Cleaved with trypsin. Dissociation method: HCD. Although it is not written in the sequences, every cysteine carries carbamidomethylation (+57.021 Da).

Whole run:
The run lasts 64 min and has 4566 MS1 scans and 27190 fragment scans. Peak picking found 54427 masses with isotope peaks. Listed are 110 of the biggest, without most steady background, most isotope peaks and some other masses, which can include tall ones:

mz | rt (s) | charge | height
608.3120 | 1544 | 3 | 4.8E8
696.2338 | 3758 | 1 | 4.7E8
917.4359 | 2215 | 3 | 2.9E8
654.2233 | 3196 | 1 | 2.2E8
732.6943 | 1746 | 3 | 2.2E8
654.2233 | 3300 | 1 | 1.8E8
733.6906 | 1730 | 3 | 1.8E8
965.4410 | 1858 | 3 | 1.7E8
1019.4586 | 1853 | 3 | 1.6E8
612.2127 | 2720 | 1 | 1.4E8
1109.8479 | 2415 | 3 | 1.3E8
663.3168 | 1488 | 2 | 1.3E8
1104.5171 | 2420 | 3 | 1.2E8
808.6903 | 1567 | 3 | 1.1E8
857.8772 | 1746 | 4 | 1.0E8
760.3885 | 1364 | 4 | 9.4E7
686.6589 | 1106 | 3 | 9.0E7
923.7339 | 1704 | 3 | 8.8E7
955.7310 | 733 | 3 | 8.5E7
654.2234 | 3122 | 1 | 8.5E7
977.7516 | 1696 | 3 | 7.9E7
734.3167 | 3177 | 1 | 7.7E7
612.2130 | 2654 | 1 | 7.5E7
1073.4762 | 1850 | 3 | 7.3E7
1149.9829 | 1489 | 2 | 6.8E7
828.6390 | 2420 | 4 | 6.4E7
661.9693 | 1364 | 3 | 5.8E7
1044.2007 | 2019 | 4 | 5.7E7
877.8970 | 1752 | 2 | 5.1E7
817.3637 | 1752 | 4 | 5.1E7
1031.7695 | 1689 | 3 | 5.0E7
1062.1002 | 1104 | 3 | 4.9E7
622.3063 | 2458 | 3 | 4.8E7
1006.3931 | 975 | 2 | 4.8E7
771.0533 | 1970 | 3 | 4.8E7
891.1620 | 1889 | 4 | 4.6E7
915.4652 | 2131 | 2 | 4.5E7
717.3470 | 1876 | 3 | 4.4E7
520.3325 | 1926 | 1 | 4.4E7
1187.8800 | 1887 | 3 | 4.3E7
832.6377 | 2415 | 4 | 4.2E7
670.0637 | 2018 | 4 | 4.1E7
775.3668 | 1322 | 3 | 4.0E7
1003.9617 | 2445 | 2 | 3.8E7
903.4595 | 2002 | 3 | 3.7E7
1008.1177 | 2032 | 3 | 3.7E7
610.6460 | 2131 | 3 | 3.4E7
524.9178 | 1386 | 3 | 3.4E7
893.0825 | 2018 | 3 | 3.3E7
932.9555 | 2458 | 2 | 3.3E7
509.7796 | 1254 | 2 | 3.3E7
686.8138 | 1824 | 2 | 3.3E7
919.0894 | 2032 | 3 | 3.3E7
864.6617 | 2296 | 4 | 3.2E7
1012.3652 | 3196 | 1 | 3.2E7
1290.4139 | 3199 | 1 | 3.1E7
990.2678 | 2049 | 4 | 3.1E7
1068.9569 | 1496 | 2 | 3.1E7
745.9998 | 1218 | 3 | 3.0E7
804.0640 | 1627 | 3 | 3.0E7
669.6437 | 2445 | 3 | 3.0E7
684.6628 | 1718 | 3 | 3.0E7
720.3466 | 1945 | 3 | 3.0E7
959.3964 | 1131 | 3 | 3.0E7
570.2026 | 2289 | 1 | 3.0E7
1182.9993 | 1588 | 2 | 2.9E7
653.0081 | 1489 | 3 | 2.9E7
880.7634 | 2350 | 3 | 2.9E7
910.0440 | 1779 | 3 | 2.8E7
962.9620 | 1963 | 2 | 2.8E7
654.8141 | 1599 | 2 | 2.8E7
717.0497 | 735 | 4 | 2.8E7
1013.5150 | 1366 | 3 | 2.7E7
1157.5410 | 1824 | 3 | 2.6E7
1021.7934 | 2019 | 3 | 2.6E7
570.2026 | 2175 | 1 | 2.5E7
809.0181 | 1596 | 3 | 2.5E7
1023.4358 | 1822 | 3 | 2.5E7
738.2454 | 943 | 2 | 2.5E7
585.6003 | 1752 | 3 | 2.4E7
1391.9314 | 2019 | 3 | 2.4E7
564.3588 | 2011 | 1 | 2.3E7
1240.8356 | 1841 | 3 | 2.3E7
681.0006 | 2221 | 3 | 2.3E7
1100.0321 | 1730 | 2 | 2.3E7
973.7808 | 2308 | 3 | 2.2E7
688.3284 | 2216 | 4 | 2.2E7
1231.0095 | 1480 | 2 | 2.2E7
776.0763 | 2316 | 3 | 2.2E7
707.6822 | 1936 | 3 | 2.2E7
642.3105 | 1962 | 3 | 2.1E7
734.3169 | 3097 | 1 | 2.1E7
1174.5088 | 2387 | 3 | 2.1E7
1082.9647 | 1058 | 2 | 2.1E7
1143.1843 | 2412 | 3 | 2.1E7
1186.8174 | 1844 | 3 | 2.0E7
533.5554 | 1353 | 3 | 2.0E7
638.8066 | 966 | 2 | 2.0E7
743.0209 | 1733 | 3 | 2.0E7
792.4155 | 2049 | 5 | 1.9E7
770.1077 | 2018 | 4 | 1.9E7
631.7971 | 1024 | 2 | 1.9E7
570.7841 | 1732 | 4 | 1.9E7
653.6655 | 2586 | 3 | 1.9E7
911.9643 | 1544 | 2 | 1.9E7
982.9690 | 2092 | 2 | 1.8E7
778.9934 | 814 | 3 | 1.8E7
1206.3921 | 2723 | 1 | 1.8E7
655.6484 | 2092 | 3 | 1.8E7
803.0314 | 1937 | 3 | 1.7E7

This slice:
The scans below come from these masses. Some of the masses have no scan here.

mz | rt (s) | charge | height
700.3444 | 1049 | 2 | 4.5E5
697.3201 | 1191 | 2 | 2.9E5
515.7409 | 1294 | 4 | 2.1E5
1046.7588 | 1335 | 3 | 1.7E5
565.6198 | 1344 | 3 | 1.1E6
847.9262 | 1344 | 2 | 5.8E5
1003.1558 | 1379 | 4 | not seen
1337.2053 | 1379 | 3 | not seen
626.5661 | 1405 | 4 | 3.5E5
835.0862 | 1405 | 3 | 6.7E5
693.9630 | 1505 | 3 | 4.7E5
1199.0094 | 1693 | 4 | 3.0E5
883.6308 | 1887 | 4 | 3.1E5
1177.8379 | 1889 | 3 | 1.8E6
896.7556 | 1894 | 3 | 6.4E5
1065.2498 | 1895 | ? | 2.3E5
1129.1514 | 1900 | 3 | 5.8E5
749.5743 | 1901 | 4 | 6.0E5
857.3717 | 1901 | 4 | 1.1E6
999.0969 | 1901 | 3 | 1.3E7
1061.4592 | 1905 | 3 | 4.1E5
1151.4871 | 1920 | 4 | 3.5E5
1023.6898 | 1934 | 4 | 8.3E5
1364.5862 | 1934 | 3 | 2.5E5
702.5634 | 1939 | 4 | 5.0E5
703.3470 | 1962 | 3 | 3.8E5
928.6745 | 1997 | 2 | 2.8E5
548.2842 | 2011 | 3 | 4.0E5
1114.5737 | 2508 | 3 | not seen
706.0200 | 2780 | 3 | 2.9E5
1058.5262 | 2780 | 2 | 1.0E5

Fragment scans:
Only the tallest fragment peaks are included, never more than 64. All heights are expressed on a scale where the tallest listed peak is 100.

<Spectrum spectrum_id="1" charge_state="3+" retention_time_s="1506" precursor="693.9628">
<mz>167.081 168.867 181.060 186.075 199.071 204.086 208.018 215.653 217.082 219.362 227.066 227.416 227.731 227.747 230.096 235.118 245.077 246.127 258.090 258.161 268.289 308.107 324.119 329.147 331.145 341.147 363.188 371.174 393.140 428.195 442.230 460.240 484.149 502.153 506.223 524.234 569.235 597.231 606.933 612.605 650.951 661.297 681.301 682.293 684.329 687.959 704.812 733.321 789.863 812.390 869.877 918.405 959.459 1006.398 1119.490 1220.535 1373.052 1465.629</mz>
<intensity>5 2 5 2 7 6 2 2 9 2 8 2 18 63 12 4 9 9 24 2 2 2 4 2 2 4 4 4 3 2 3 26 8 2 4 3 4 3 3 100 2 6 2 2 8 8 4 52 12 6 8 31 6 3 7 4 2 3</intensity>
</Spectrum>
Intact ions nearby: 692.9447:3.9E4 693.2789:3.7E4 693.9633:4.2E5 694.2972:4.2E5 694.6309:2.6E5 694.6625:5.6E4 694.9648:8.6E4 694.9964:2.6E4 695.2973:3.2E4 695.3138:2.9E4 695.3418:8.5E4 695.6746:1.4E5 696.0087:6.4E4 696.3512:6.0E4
Putative peptide: EDPCIGSTTCFQSHPSEK
Confidence in the match: 99%
Not ruled out: none close
Ions assigned: 612.605 is y16^3, 733.321 is y13^2, 918.405 is y16^2, 460.240 is y4, 258.090 is PC internal, 789.863 is y14^2, 230.096 is PC-28 internal, 217.082 is a2, 245.077 is b2, 684.329 is y6, 687.959 is prec-18^3, 869.877 is y15^2, 484.149 is b4-18, 227.066 is b2-18, 1119.490 is y9, 959.459 is y8, 812.390 is y7, 661.297 is y11^2, 704.812 is y12^2, 235.118 is HP internal, 1220.535 is y10, 324.119 is b3-18, 371.174 is PCI internal, 363.188 is y3, 1465.629 is y13, 597.231 is b5-18, 442.230 is y4-18, 428.195 is PCIG internal, 650.951 is y17^3, 308.107 is CF internal, 331.145 is CIG internal

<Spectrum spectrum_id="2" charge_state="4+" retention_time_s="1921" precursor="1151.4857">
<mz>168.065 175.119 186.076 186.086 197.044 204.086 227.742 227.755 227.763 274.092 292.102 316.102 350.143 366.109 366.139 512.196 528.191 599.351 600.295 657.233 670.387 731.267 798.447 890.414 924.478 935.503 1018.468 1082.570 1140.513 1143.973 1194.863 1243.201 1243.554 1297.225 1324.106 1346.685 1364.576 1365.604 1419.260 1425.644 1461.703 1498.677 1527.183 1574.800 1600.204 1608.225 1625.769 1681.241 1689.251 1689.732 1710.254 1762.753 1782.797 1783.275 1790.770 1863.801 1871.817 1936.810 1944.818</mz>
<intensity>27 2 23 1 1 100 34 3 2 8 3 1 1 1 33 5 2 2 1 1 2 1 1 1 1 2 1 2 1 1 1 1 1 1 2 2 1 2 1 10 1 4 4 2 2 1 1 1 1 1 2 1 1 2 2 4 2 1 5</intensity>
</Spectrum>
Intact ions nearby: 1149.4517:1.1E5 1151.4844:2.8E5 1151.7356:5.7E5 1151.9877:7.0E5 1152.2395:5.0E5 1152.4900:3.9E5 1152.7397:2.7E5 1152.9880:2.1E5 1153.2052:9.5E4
Putative peptide: ANDSDQGANAEIDYTFHQAPEVVR, glycosylated (about 1956 Da of glycan, composition uncertain)
Confidence in the match: 90%
Not ruled out: none close
Ions assigned: 204.086 is HexNAc, 366.139 is HexHexNAc, 168.065 is HexNAc-2H2O, 186.076 is HexNAc-H2O, 1425.644 is Y1^2, 512.196 is HexHexNAcFuc, 1527.183 is Y2^2, 1498.677 is Y1+Fuc^2, 935.503 is y8, 528.191 is Hex2HexNAc, 1600.204 is Y2+Fuc^2, 1346.685 is y11, 1324.106 is Y0^2, 670.387 is y6, 599.351 is y5, 175.119 is y1, 1574.800 is y13, 1082.570 is y9, 1461.703 is y12, 1018.468 is Y2^3, 1608.225 is Y3^2, 186.086 is b2, 1689.251 is Y4^2, 798.447 is y7

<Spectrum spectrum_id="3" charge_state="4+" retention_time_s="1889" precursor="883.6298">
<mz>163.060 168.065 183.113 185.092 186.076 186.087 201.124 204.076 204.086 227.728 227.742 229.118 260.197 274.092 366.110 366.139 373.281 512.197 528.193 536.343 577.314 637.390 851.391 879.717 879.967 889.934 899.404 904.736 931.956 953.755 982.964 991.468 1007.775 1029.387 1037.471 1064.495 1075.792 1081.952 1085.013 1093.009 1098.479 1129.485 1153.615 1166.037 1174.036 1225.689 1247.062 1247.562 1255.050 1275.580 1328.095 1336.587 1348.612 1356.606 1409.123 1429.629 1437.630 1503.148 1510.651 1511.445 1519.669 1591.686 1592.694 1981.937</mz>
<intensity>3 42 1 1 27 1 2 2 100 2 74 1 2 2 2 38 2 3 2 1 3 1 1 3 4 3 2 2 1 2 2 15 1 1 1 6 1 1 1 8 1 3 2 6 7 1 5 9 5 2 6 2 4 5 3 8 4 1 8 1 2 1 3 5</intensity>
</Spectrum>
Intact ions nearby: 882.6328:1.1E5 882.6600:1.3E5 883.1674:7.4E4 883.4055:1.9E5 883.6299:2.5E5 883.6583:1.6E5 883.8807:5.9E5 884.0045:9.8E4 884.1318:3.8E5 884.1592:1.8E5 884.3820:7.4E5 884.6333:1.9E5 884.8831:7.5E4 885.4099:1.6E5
Putative peptide: WSCDHTQNITYLLK carrying about 1753 Da of N-glycan of unsettled composition
Confidence in the match: 90%
Not ruled out: none close
Ions assigned: 204.086 is HexNAc, 168.065 is HexNAc-2H2O, 366.139 is HexHexNAc, 186.076 is HexNAc-H2O, 991.468 is Y1^2, 1093.009 is Y2^2, 1174.036 is Y3^2, 1166.037 is Y2+Fuc^2, 1064.495 is Y1+Fuc^2, 1981.937 is Y1, 1255.050 is Y4^2, 512.197 is HexHexNAcFuc, 889.934 is Y0^2, 260.197 is y2, 528.193 is Hex2HexNAc, 1519.669 is b12, 373.281 is y3, 536.343 is y4, 637.390 is y5, 1029.387 is b8

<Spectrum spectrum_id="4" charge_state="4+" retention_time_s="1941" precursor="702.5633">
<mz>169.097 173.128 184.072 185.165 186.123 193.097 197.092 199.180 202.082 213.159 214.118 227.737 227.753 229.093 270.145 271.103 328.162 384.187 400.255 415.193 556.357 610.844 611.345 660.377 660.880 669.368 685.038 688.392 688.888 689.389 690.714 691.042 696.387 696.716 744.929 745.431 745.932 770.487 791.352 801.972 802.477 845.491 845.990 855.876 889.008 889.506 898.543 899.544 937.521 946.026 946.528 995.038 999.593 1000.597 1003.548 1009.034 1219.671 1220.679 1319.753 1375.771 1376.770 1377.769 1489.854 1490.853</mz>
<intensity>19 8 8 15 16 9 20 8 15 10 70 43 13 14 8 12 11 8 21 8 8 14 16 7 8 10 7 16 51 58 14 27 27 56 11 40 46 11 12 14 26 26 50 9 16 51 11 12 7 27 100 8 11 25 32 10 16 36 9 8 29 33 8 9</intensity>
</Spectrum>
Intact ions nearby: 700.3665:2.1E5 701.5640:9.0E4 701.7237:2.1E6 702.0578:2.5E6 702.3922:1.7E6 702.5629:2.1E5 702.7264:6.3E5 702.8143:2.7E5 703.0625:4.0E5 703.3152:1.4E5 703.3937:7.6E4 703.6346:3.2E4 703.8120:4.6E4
Putative peptide: LVMNYSSSSQEMGDHQYTIICSEK
Confidence in the match: 60%
Not ruled out: none close
Ions assigned: 185.165 is a2, 791.352 is y13^2, 213.159 is b2, 855.876 is y14^2
Probably mixed in: VNNSSLIGVGYTQTLRPGVK (3+), giving 214.118 is b2, 328.162 is b3, 400.255 is y4, 415.193 is b4, 556.357 is y5, 770.487 is y7, 898.543 is y8, 999.593 is y9, 1219.671 is y11, 1375.771 is y13

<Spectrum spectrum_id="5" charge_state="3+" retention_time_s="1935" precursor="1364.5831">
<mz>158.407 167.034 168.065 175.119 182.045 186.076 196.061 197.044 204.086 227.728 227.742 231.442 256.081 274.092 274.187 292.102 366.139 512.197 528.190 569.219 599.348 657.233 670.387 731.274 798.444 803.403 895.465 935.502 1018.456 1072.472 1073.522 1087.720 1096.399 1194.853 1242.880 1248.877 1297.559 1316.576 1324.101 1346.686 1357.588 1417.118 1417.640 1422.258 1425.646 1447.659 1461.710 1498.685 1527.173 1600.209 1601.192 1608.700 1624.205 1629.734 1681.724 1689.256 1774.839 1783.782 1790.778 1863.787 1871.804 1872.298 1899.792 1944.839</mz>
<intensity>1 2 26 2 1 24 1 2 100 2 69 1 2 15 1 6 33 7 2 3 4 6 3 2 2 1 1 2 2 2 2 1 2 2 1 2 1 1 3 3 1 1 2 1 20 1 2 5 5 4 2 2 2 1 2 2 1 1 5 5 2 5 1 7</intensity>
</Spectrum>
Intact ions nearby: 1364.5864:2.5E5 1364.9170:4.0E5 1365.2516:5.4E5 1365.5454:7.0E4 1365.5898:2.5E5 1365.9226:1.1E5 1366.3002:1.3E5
Putative peptide: ANDSDQGANAEIDYTFHQAPEVVR with an N-glycan of about 1445 Da, composition not settled
Confidence in the match: 90%
Not ruled out: none close
Ions assigned: 204.086 is HexNAc, 366.139 is HexHexNAc, 168.065 is HexNAc-2H2O, 186.076 is HexNAc-H2O, 1425.646 is Y1^2, 512.197 is HexHexNAcFuc, 1527.173 is Y2^2, 1600.209 is Y2+Fuc^2, 599.348 is y5, 670.387 is y6, 1324.101 is Y0^2, 1346.686 is y11, 1461.710 is y12, 798.444 is y7, 528.190 is Hex2HexNAc, 175.119 is y1, 1018.456 is Y2^3, 935.502 is y8, 1072.472 is Y3^3, 274.187 is y2

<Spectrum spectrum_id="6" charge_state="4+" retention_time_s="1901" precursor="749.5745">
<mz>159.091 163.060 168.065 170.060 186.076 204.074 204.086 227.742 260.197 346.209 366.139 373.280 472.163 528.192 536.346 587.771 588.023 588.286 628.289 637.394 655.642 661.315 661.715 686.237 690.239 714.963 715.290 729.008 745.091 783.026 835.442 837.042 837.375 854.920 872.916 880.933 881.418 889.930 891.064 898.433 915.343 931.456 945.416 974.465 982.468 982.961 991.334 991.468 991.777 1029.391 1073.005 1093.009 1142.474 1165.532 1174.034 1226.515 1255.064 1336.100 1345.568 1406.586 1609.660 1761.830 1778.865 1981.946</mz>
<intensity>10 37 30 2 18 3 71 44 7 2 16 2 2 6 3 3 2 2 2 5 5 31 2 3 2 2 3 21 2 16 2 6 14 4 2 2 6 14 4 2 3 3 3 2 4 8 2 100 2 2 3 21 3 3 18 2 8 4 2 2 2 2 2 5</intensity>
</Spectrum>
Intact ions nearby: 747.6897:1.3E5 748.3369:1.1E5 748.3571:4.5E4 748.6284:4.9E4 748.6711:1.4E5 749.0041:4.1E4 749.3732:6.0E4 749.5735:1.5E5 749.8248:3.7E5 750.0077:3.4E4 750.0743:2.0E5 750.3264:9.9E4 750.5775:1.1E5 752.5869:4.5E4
Putative peptide: WSCDHTQN[Glycan:HexNAc2Hex5]ITYLLK
Confidence in the match: 90%
Not ruled out: none close
Ions assigned: 991.468 is Y1^2, 204.086 is HexNAc, 661.315 is Y1^3, 168.065 is HexNAc-2H2O, 1093.009 is Y2^2, 729.008 is Y2^3, 186.076 is HexNAc-H2O, 1174.034 is Y3^2, 366.139 is HexHexNAc, 783.026 is Y3^3, 889.930 is Y0^2, 837.375 is Y4^3 isotope, 159.091 is immonium W, 1255.064 is Y4^2, 260.197 is y2, 528.192 is Hex2HexNAc, 837.042 is Y4^3, 637.394 is y5, 1981.946 is Y1, 891.064 is Y5^3, 1336.100 is Y5^2, 915.343 is b7, 686.237 is b5, 536.346 is y4, 1142.474 is b9, 1778.865 is Y0, 373.280 is y3, 1029.391 is b8, 1406.586 is b11

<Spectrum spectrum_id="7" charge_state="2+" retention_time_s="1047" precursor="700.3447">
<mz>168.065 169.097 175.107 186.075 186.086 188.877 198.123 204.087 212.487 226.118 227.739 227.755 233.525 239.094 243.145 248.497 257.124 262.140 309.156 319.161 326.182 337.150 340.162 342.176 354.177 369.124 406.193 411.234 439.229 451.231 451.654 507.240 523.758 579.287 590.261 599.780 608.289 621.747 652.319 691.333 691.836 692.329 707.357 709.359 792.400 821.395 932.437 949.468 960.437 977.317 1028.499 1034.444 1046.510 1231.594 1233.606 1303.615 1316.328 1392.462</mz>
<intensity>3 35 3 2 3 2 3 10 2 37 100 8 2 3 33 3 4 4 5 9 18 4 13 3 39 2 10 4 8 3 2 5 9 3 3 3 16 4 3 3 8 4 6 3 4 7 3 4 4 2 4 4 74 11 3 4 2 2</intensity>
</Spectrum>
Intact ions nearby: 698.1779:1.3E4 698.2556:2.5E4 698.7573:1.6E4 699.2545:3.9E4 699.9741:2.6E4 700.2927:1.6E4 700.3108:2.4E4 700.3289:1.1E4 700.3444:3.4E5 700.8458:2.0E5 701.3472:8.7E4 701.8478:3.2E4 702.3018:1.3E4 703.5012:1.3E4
Putative peptide: PAGQPQNVTTSGDK
Confidence in the match: 99%
Not ruled out: none close
Ions assigned: 1046.510 is y10, 354.177 is b4, 226.118 is b3, 169.097 is b2, 326.182 is a4, 608.289 is y6, 340.162 is PQN internal, 1231.594 is y12, 406.193 is y4, 523.758 is y10^2, 319.161 is y3, 691.836 is prec-17^2, 439.229 is PQNV internal, 821.395 is y8, 707.357 is y7, 507.240 is y5, 1028.499 is y10-18, 337.150 is b4-17, 257.124 is AGQ internal, 792.400 is b8, 262.140 is y2, 451.231 is b5, 579.287 is b6, 342.176 is QNV internal, 932.437 is y9-17, 198.123 is a3, 186.086 is GQ internal, 691.333 is prec-18^2

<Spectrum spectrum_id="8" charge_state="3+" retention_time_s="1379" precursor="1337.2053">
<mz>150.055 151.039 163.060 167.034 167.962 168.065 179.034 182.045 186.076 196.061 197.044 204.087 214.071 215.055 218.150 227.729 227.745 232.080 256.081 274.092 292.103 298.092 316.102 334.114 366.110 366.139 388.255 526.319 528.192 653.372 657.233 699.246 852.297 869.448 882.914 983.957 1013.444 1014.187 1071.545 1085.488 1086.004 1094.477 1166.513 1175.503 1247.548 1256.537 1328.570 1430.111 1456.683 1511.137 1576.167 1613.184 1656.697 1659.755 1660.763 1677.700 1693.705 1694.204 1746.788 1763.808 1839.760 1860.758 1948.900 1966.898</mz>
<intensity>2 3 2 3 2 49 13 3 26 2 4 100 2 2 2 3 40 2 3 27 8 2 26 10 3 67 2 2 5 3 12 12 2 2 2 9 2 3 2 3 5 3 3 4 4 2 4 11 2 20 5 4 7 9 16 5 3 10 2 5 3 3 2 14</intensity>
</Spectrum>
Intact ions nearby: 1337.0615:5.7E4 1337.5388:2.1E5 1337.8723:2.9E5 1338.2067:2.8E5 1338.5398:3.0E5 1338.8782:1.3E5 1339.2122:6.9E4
Putative peptide: DAGYTNATTTDQHGLAK carrying about 2246 Da of N-glycan of unsettled composition
Confidence in the match: 90%
Not ruled out: none close
Ions assigned: 204.087 is HexNAc, 366.139 is HexHexNAc, 168.065 is HexNAc-2H2O, 274.092 is NeuAc-H2O, 186.076 is HexNAc-H2O, 1966.898 is Y1, 657.233 is HexHexNAcNeuAc, 983.957 is Y1^2, 292.103 is NeuAc, 528.192 is Hex2HexNAc, 1763.808 is Y0, 1247.548 is Y4^2, 1328.570 is Y5^2, 653.372 is y6, 1085.488 is Y2^2, 1166.513 is Y3^2, 388.255 is y4, 869.448 is y8, 1071.545 is y10, 218.150 is y2

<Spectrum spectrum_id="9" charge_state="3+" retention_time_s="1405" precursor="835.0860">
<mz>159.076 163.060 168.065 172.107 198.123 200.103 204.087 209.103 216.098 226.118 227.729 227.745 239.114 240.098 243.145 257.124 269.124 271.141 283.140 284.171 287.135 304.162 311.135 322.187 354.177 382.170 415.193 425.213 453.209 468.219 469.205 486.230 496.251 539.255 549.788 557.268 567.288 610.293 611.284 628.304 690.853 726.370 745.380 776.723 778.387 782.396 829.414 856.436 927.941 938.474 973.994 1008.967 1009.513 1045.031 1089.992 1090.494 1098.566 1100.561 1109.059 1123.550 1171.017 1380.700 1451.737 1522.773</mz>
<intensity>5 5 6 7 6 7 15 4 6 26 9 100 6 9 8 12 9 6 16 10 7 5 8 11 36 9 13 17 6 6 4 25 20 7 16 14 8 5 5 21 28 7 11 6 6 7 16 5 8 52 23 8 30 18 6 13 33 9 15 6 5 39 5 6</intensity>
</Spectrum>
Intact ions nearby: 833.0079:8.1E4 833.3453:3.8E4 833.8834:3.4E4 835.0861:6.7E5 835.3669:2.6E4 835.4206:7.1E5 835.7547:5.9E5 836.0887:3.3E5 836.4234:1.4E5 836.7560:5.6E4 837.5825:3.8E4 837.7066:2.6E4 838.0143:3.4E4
Putative peptide: ASQQAAAPQQAAPGQPQQGSFVAHK
Confidence in the match: 90%
Not ruled out: none close
Ions assigned: 938.474 is y18^2, 1380.700 is y13, 354.177 is PQQ internal, 1098.566 is y10, 1009.513 is y20^2, 690.853 is y13^2, 226.118 is PQ internal, 486.230 is b5, 973.994 is y19^2, 628.304 is b7, 496.251 is PQQAA internal, 1045.031 is y21^2, 425.213 is APQQ internal, 549.788 is y10^2, 283.140 is PGQ internal, 829.414 is prec-17^3, 1109.059 is y22^2, 557.268 is b6, 415.193 is b4, 257.124 is QQ internal, 284.171 is y2, 269.124 is b3-18, 726.370 is y14^2, 172.107 is QA-28 internal, 200.103 is QA internal, 539.255 is b6-18, 782.396 is y23^3, 287.135 is b3, 1123.550 is b12, 271.141 is QAA internal, 468.219 is b5-18, 216.098 is SQ internal, 198.123 is PQ-28 internal, 1522.773 is y15, 610.293 is b7-18, 1451.737 is y14, 159.076 is b2, 856.436 is y8-17, 209.103 is AH internal, 469.205 is b5-17

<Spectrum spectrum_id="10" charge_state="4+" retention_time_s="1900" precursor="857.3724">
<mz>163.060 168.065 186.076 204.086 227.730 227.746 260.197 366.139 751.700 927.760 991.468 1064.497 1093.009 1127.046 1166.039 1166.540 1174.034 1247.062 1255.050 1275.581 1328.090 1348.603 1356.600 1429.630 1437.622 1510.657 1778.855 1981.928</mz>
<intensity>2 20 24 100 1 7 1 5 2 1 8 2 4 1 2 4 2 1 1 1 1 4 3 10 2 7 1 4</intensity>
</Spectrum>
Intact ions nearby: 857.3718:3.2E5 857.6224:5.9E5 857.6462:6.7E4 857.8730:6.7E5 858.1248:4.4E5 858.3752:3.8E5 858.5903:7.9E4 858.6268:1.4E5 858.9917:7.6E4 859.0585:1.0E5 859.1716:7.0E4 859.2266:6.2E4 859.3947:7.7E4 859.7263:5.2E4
Putative peptide: no reliable match

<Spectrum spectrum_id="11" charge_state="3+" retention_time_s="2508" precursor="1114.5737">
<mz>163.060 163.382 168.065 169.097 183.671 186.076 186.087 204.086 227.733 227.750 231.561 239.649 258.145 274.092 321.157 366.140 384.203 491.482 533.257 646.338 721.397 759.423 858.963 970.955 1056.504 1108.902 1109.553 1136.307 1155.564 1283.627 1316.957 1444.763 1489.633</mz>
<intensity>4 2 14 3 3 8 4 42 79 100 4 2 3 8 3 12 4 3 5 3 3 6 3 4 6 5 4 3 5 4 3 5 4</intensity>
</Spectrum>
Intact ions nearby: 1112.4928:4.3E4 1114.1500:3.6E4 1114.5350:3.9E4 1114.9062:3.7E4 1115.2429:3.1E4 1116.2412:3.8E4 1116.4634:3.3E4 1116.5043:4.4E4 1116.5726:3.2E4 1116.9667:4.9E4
Putative peptide: VFHLQAACEVQVSALSSAGGTENLILLEQEK
Confidence in the match: 60%
Not ruled out: none close
Ions assigned: 1056.504 is b9, 759.423 is y6, 1108.902 is prec-17^3, 533.257 is y4, 1155.564 is b10, 1283.627 is b11, 384.203 is b3, 258.145 is y2-18, 646.338 is y5

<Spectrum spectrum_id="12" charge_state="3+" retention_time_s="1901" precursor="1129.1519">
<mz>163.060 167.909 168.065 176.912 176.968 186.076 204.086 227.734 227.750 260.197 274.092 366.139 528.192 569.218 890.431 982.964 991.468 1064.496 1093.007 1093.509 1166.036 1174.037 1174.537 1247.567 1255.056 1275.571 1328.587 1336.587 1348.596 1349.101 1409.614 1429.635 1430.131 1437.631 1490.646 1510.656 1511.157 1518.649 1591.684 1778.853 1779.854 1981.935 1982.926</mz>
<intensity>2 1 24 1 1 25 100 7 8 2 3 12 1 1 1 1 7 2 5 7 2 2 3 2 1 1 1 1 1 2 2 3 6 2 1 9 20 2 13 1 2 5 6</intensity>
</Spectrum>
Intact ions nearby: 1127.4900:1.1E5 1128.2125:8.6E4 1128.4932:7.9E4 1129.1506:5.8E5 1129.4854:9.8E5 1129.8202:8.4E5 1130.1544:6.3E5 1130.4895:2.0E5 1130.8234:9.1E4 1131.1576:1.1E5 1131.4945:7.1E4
Putative peptide: unknown

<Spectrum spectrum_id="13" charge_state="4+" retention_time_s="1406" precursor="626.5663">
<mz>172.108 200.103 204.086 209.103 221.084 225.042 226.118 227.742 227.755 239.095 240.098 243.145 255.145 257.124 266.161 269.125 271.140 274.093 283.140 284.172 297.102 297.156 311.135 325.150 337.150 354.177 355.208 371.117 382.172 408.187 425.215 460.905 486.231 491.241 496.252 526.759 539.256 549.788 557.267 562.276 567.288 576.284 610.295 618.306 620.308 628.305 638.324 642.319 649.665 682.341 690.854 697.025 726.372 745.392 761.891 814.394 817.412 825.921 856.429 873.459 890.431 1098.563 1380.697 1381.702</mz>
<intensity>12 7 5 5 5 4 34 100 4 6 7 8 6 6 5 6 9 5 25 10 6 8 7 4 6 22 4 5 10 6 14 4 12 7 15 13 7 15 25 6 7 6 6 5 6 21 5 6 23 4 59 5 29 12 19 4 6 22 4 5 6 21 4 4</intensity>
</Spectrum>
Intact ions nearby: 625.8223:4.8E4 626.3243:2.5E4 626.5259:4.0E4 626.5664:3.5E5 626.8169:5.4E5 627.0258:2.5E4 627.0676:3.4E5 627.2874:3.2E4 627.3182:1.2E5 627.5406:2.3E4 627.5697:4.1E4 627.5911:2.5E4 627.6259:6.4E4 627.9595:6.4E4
The same neutral mass as scan 9, at another charge and at about the same time. The peaks in common include scan 9's b6, b7, y2, y10, y10^2, y13, y13^2 and y14^2.
Putative peptide: ASQQAAAPQQAAPGQPQQGSFVAHK
Confidence in the match: 99%
Not ruled out: none close
Ions assigned: 690.854 is y13^2, 226.118 is PQ internal, 726.372 is y14^2, 557.267 is b6, 283.140 is PGQ internal, 649.665 is y19^3, 354.177 is PQQ internal, 825.921 is y16^2, 628.305 is b7, 1098.563 is y10, 761.891 is y15^2, 496.252 is PQQAA internal, 549.788 is y10^2, 425.215 is APQQ internal, 486.231 is b5, 172.108 is QA-28 internal, 745.392 is y7, 284.172 is y2, 271.140 is QAA internal, 297.156 is APQ internal, 539.256 is b6-18, 200.103 is QA internal, 610.295 is b7-18, 257.124 is QQ internal, 817.412 is y16-17^2, 269.125 is b3-18, 873.459 is y8, 266.161 is y2-18, 697.025 is y21^3, 209.103 is AH internal, 1381.702 is y13 isotope, 856.429 is y8-17, 1380.697 is y13, 682.341 is y13-17^2, 460.905 is y13^3, 355.208 is y3

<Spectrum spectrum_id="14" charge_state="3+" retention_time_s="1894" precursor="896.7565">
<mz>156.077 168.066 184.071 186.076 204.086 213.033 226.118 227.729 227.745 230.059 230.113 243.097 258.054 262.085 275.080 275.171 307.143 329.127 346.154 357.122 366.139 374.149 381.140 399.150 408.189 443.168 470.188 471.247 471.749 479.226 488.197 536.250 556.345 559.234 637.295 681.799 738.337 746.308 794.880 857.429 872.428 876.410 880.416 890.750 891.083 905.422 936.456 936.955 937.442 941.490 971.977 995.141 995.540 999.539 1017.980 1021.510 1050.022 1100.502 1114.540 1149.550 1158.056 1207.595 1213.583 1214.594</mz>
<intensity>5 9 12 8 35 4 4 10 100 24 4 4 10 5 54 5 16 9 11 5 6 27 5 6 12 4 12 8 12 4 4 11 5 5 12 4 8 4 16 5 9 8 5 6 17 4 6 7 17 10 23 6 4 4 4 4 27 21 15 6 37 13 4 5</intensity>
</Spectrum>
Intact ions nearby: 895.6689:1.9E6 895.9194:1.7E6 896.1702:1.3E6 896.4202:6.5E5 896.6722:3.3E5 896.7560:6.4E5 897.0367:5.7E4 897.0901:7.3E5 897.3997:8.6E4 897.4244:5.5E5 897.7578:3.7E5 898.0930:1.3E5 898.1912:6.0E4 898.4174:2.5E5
Putative peptide: CNVSEGVAQCTRIIYGGSVTGATCK
Confidence in the match: 99%
Not ruled out: none close
Ions assigned: 275.080 is b2, 1158.056 is y22^2, 1050.022 is y20^2, 374.149 is b3, 971.977 is y18^2, 1100.502 is y11, 891.083 is prec-17^3, 937.442 is y10, 794.880 is b14^2, 307.143 is y2, 1114.540 is y21^2, 1207.595 is y23^2, 637.295 is y6, 408.189 is y3, 346.154 is a3, 536.250 is y5, 258.054 is b2-17, 872.428 is y16^2, 738.337 is b13^2, 876.410 is b15^2, 936.955 is y17^2 isotope, 936.456 is y17^2, 1149.550 is y22-17^2, 890.750 is prec-18^3, 262.085 is CT internal, 880.416 is y9, 357.122 is b3-17, 1214.594 is y12 isotope, 681.799 is b12^2, 479.226 is y4, 1213.583 is y12, 1021.510 is y19^2, 230.113 is TGA internal, 746.308 is b7, 1017.980 is b19-17^2, 443.168 is b4-18

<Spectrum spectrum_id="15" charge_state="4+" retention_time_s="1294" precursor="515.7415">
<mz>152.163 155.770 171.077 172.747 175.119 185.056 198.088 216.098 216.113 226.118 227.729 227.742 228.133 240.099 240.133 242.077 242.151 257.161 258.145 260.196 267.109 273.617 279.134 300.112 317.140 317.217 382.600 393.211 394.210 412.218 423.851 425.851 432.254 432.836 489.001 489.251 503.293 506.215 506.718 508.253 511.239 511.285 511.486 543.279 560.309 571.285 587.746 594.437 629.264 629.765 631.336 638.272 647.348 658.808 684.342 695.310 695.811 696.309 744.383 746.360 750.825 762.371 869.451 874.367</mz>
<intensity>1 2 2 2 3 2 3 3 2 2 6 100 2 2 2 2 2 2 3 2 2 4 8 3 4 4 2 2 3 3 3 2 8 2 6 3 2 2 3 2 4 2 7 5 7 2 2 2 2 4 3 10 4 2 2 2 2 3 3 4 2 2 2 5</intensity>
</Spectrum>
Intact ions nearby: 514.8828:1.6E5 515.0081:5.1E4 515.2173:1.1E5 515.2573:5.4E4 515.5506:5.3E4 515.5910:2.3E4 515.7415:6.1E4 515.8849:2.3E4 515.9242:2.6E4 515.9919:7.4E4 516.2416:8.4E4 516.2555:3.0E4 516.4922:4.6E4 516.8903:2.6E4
Putative peptide: CRPCGSGVHYTPQQN[Deamidated]GLK
Confidence in the match: 98%
Not ruled out: none close
Ions assigned: 638.272 is b11^2, 560.309 is y5, 511.486 is prec-17^4, 543.279 is y5-17, 874.367 is b8, 629.765 is b11-17^2, 317.140 is b2, 511.239 is prec-18^4, 317.217 is y3, 300.112 is b2-17, 629.264 is b11-18^2, 506.215 is b9^2, 425.851 is b11^3, 587.746 is b10^2, 260.196 is y2, 393.211 is y7^2, 750.825 is b13^2, 869.451 is y8-17

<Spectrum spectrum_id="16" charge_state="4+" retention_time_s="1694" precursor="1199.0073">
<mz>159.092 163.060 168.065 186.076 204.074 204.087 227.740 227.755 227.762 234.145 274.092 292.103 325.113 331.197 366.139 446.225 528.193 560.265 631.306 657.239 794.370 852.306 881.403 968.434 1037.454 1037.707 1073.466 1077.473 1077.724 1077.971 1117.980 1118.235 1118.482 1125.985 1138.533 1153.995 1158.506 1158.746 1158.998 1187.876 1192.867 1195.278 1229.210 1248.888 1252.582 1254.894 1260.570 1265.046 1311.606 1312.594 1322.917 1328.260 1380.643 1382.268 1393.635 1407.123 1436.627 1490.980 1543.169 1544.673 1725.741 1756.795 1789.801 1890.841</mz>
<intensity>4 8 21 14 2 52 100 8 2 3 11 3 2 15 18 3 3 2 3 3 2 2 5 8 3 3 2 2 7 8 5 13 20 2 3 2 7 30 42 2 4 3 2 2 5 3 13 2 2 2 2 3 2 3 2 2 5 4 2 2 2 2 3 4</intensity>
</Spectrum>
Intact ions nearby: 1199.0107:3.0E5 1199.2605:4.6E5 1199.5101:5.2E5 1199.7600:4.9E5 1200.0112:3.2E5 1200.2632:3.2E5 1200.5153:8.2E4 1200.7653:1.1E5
Putative peptide: WPADKENDTGIVGQHSSCDVQGGGISSYANDPSK, glycosylated (about 1216 Da of glycan, composition uncertain)
Confidence in the match: 90%
Not ruled out: none close
Ions assigned: 204.087 is HexNAc, 168.065 is HexNAc-2H2O, 1118.482 is Y5^4 2nd isotope, 366.139 is HexHexNAc, 331.197 is y3, 186.076 is HexNAc-H2O, 1260.570 is y25^2, 1118.235 is Y5^4 isotope, 1077.971 is Y4^4 2nd isotope, 968.434 is y9, 1077.724 is Y4^4 isotope, 881.403 is y8, 1252.582 is y13, 1117.980 is Y5^4, 1192.867 is Y0^3, 159.092 is immonium W, 631.306 is y6, 1138.533 is y11, 1382.268 is Y3^3, 446.225 is y4, 528.193 is Hex2HexNAc, 234.145 is y2, 1328.260 is Y2^3, 1380.643 is y14, 1125.985 is y22^2, 794.370 is y7, 1077.473 is Y4^4, 560.265 is y5

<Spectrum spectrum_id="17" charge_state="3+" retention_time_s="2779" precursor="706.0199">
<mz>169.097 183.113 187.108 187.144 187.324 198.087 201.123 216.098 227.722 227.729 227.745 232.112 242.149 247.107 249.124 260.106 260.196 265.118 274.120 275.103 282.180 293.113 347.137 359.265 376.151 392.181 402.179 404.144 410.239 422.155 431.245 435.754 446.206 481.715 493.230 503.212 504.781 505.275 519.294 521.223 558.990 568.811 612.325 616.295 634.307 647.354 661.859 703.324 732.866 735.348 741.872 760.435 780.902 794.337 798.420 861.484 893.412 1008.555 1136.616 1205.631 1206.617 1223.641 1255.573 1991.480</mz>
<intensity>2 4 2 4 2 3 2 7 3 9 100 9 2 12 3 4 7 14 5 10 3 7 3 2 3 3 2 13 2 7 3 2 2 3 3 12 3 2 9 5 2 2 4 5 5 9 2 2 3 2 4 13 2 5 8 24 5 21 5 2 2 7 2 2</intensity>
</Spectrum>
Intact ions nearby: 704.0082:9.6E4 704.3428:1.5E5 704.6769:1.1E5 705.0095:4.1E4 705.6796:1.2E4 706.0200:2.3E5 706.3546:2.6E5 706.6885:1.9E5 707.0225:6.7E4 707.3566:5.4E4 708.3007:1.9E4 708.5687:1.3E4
Putative peptide: EYEVLCVSQFTLQCVLK
Confidence in the match: 99%
Not ruled out: none close
Ions assigned: 861.484 is y7, 1008.555 is y8, 265.118 is a2, 404.144 is b3-18, 760.435 is y6, 503.212 is b4-18, 275.103 is b2-18, 519.294 is y4, 232.112 is CV-28 internal, 647.354 is y5, 798.420 is y13^2, 216.098 is SQ internal, 293.113 is b2, 260.196 is y2, 1223.641 is y10, 422.155 is b3, 521.223 is b4, 634.307 is b5, 893.412 is b7, 794.337 is b6, 274.120 is LC internal, 1136.616 is y9, 616.295 is b5-18, 260.106 is CV internal, 741.872 is y12^2, 612.325 is y10^2, 504.781 is y8^2, 732.866 is y12-18^2, 249.124 is FT internal, 347.137 is CVS internal, 431.245 is y7^2, 493.230 is a4, 392.181 is YEV internal, 198.087 is SQ-18 internal, 568.811 is y9^2, 1206.617 is y10-17, 359.265 is y3, 402.179 is LQC internal, 169.097 is VS-18 internal, 661.859 is y11^2, 242.149 is LQ internal, 1255.573 is b10, 187.108 is VS internal, 1205.631 is y10-18

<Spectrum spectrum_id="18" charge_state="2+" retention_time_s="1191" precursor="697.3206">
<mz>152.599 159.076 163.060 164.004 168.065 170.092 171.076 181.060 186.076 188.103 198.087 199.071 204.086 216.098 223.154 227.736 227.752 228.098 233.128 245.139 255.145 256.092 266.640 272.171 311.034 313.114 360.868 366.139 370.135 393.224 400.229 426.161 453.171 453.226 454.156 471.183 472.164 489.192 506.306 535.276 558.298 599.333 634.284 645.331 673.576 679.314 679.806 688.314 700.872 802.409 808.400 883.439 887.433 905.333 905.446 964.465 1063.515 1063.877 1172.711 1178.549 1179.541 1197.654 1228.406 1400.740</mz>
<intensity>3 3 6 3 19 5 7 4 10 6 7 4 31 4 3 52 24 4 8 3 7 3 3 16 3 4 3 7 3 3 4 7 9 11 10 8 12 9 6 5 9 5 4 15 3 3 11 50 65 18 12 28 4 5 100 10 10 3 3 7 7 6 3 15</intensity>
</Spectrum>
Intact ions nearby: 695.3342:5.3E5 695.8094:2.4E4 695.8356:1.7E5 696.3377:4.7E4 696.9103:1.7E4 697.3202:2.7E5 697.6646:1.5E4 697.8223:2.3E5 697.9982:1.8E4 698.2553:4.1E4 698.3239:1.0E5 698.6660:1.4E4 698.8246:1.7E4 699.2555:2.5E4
Putative peptide: QSDGTPYSSAQPR
Confidence in the match: 99%
Not ruled out: none close
Ions assigned: 905.446 is y8, 688.314 is prec-18^2, 272.171 is y2, 645.331 is y6, 472.164 is b5-17, 808.400 is y7, 453.226 is y8^2, 1063.515 is y10, 489.192 is b5, 558.298 is y5, 471.183 is b5-18, 198.087 is b2-18, 1178.549 is y11, 255.145 is y2-17, 188.103 is a2, 199.071 is b2-17, 887.433 is y8-18, 400.229 is y3, 313.114 is b3-18, 216.098 is b2, 634.284 is PYSSAQ internal, 370.135 is b4-18, 159.076 is GT internal

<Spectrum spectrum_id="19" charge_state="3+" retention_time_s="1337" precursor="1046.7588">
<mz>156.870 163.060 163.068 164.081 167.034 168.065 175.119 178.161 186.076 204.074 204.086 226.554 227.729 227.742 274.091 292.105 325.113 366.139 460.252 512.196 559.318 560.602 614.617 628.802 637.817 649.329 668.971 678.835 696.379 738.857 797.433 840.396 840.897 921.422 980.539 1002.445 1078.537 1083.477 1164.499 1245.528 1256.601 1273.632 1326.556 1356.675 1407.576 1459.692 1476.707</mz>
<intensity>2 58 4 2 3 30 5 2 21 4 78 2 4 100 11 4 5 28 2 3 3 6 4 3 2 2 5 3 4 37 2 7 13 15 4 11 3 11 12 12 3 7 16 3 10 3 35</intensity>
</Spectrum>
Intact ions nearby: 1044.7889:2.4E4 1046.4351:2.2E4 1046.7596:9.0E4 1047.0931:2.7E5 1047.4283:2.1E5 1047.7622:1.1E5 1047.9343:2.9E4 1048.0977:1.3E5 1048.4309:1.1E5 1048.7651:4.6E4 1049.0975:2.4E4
Putative peptide: NTNFTHVVADR with an N-glycan of about 1865 Da, composition not settled
Confidence in the match: 90%
Not ruled out: none close
Ions assigned: 204.086 is HexNAc, 738.857 is Y1^2, 1476.707 is Y1, 168.065 is HexNAc-2H2O, 366.139 is HexHexNAc, 186.076 is HexNAc-H2O, 921.422 is Y3^2, 840.897 is Y2^2 isotope, 1083.477 is Y5^2, 1002.445 is Y4^2, 840.396 is Y2^2, 1273.632 is Y0, 560.602 is Y2^3, 175.119 is y1, 696.379 is y6, 614.617 is Y3^3, 559.318 is y5, 797.433 is y7, 460.252 is y4

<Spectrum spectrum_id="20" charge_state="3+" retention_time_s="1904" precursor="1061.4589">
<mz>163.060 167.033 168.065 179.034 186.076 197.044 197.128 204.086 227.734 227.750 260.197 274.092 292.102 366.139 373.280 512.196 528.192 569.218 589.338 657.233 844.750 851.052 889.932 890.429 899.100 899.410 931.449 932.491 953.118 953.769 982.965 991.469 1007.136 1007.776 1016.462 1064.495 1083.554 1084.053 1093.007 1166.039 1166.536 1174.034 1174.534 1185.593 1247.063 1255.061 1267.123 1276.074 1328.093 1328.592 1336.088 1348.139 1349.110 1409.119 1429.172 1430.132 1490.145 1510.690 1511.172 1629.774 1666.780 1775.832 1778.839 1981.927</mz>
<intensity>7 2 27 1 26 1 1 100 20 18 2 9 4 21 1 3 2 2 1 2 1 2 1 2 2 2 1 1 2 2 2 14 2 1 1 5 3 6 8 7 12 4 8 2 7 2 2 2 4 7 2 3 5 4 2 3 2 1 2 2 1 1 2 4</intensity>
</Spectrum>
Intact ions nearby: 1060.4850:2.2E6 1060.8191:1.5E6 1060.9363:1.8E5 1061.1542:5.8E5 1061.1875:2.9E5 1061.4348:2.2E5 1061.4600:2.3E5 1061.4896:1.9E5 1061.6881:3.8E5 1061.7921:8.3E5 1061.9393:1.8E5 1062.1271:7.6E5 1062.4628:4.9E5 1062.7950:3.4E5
Putative peptide: unassigned

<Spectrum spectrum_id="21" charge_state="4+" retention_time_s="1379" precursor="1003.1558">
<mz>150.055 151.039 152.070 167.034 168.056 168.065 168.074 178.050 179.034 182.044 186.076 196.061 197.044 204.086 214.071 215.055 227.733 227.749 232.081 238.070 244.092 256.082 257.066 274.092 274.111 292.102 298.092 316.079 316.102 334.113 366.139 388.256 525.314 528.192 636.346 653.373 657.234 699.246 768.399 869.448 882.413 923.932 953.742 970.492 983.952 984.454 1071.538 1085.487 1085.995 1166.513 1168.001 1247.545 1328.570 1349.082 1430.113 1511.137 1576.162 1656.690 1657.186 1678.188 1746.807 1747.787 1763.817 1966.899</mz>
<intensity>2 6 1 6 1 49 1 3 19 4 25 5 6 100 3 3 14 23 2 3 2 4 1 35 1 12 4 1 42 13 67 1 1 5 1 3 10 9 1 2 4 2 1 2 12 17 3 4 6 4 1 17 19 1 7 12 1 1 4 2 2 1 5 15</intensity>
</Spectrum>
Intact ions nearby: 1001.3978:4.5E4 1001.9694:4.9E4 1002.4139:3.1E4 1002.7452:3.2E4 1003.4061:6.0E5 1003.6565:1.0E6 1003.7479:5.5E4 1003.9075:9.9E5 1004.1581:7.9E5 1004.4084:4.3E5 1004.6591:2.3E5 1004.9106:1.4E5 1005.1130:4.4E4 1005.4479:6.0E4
Putative peptide: DAGYTN[Glycan:HexNAc5Hex4NeuAc2]ATTTDQHGLAK
Confidence in the match: 90%
Not ruled out: none close
Ions assigned: 204.086 is HexNAc, 366.139 is HexHexNAc, 168.065 is HexNAc-2H2O, 274.092 is NeuAc-H2O, 186.076 is HexNAc-H2O, 1328.570 is Y5^2, 984.454 is Y1^2 isotope, 1247.545 is Y4^2, 1966.899 is Y1, 983.952 is Y1^2, 292.102 is NeuAc, 657.234 is HexHexNAcNeuAc, 1085.995 is Y2^2 isotope, 528.192 is Hex2HexNAc, 1763.817 is Y0, 882.413 is Y0^2, 1085.487 is Y2^2, 1166.513 is Y3^2, 1071.538 is y10, 653.373 is y6, 869.448 is y8, 970.492 is y9, 244.092 is b3, 636.346 is y6-17, 768.399 is y7, 525.314 is y5, 388.256 is y4

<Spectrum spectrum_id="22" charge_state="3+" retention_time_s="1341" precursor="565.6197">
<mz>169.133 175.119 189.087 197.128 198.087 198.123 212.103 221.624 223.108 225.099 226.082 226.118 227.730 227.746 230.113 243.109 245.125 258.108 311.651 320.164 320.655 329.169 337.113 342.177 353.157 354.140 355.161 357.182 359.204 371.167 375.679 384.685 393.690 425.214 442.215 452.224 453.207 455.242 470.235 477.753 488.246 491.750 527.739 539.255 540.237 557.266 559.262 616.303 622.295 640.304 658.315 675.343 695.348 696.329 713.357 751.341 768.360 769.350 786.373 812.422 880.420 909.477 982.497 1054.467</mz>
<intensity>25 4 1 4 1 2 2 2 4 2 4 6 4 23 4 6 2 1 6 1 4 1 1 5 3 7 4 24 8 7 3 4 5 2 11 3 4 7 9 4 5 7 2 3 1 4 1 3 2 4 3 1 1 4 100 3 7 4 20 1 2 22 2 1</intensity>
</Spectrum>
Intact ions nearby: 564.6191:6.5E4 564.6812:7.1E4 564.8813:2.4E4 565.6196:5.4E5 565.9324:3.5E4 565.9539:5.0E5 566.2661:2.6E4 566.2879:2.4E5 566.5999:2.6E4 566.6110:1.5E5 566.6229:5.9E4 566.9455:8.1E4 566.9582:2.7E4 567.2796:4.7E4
Putative peptide: QNQVSTQPVPQEPSR
Confidence in the match: 99%
Not ruled out: none close
Ions assigned: 713.357 is y6, 169.133 is PV-28 internal, 357.182 is y6^2, 909.477 is y8, 786.373 is b7, 470.235 is b4, 359.204 is y3, 768.360 is b7-18, 354.140 is b3-17, 371.167 is b3, 455.242 is y8^2, 243.109 is b2, 226.118 is QP internal, 488.246 is y4, 342.177 is y3-17, 557.266 is b5, 197.128 is PV internal, 769.350 is b7-17, 355.161 is PQE internal, 230.113 is TQ internal, 696.329 is y6-17, 453.207 is b4-17, 640.304 is b6-18, 175.119 is y1, 226.082 is b2-17, 616.303 is y5, 452.224 is b4-18, 658.315 is b6, 353.157 is b3-18, 539.255 is b5-18, 212.103 is TQ-18 internal, 225.099 is b2-18, 982.497 is b9, 245.125 is y2-17, 198.123 is QP-28 internal, 812.422 is y7, 695.348 is y6-18, 540.237 is b5-17, 189.087 is ST internal, 258.108 is QE internal

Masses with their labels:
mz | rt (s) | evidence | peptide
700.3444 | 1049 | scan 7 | PAGQPQNVTTSGDK
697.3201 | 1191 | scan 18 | QSDGTPYSSAQPR
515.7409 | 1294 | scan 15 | CRPCGSGVHYTPQQN[Deamidated]GLK
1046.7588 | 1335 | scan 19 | NTNFTHVVADR, glycosylated (about 1865 Da of glycan, composition uncertain)
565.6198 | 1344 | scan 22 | QNQVSTQPVPQEPSR
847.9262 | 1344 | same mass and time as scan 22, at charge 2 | QNQVSTQPVPQEPSR
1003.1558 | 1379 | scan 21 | DAGYTN[Glycan:HexNAc5Hex4NeuAc2]ATTTDQHGLAK
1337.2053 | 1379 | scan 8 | DAGYTNATTTDQHGLAK carrying about 2246 Da of N-glycan of unsettled composition
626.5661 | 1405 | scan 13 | ASQQAAAPQQAAPGQPQQGSFVAHK
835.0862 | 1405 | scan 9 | ASQQAAAPQQAAPGQPQQGSFVAHK
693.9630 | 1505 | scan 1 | EDPCIGSTTCFQSHPSEK
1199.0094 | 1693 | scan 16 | WPADKENDTGIVGQHSSCDVQGGGISSYANDPSK carrying about 1216 Da of N-glycan of unsettled composition
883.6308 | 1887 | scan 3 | WSCDHTQNITYLLK carrying about 1753 Da of N-glycan of unsettled composition
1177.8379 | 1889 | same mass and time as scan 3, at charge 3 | WSCDHTQNITYLLK with an N-glycan of about 1753 Da, composition not settled
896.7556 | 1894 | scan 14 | CNVSEGVAQCTRIIYGGSVTGATCK
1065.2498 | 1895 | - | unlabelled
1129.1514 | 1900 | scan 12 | unlabelled
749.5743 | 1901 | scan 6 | WSCDHTQN[Glycan:HexNAc2Hex5]ITYLLK
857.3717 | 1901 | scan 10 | unlabelled
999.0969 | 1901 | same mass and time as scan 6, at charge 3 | WSCDHTQN[Glycan:HexNAc2Hex5]ITYLLK
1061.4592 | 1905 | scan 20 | unlabelled
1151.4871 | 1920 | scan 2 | ANDSDQGANAEIDYTFHQAPEVVR carrying about 1956 Da of N-glycan of unsettled composition
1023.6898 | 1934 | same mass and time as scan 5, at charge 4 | ANDSDQGANAEIDYTFHQAPEVVR carrying about 1445 Da of N-glycan of unsettled composition
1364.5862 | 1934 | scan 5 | ANDSDQGANAEIDYTFHQAPEVVR carrying about 1445 Da of N-glycan of unsettled composition
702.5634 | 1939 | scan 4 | LVMNYSSSSQEMGDHQYTIICSEK (uncertain)
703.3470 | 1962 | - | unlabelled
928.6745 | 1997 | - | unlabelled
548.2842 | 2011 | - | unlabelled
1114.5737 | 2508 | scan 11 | VFHLQAACEVQVSALSSAGGTENLILLEQEK (uncertain)
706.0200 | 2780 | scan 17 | EYEVLCVSQFTLQCVLK
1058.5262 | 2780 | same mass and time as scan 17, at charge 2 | EYEVLCVSQFTLQCVLK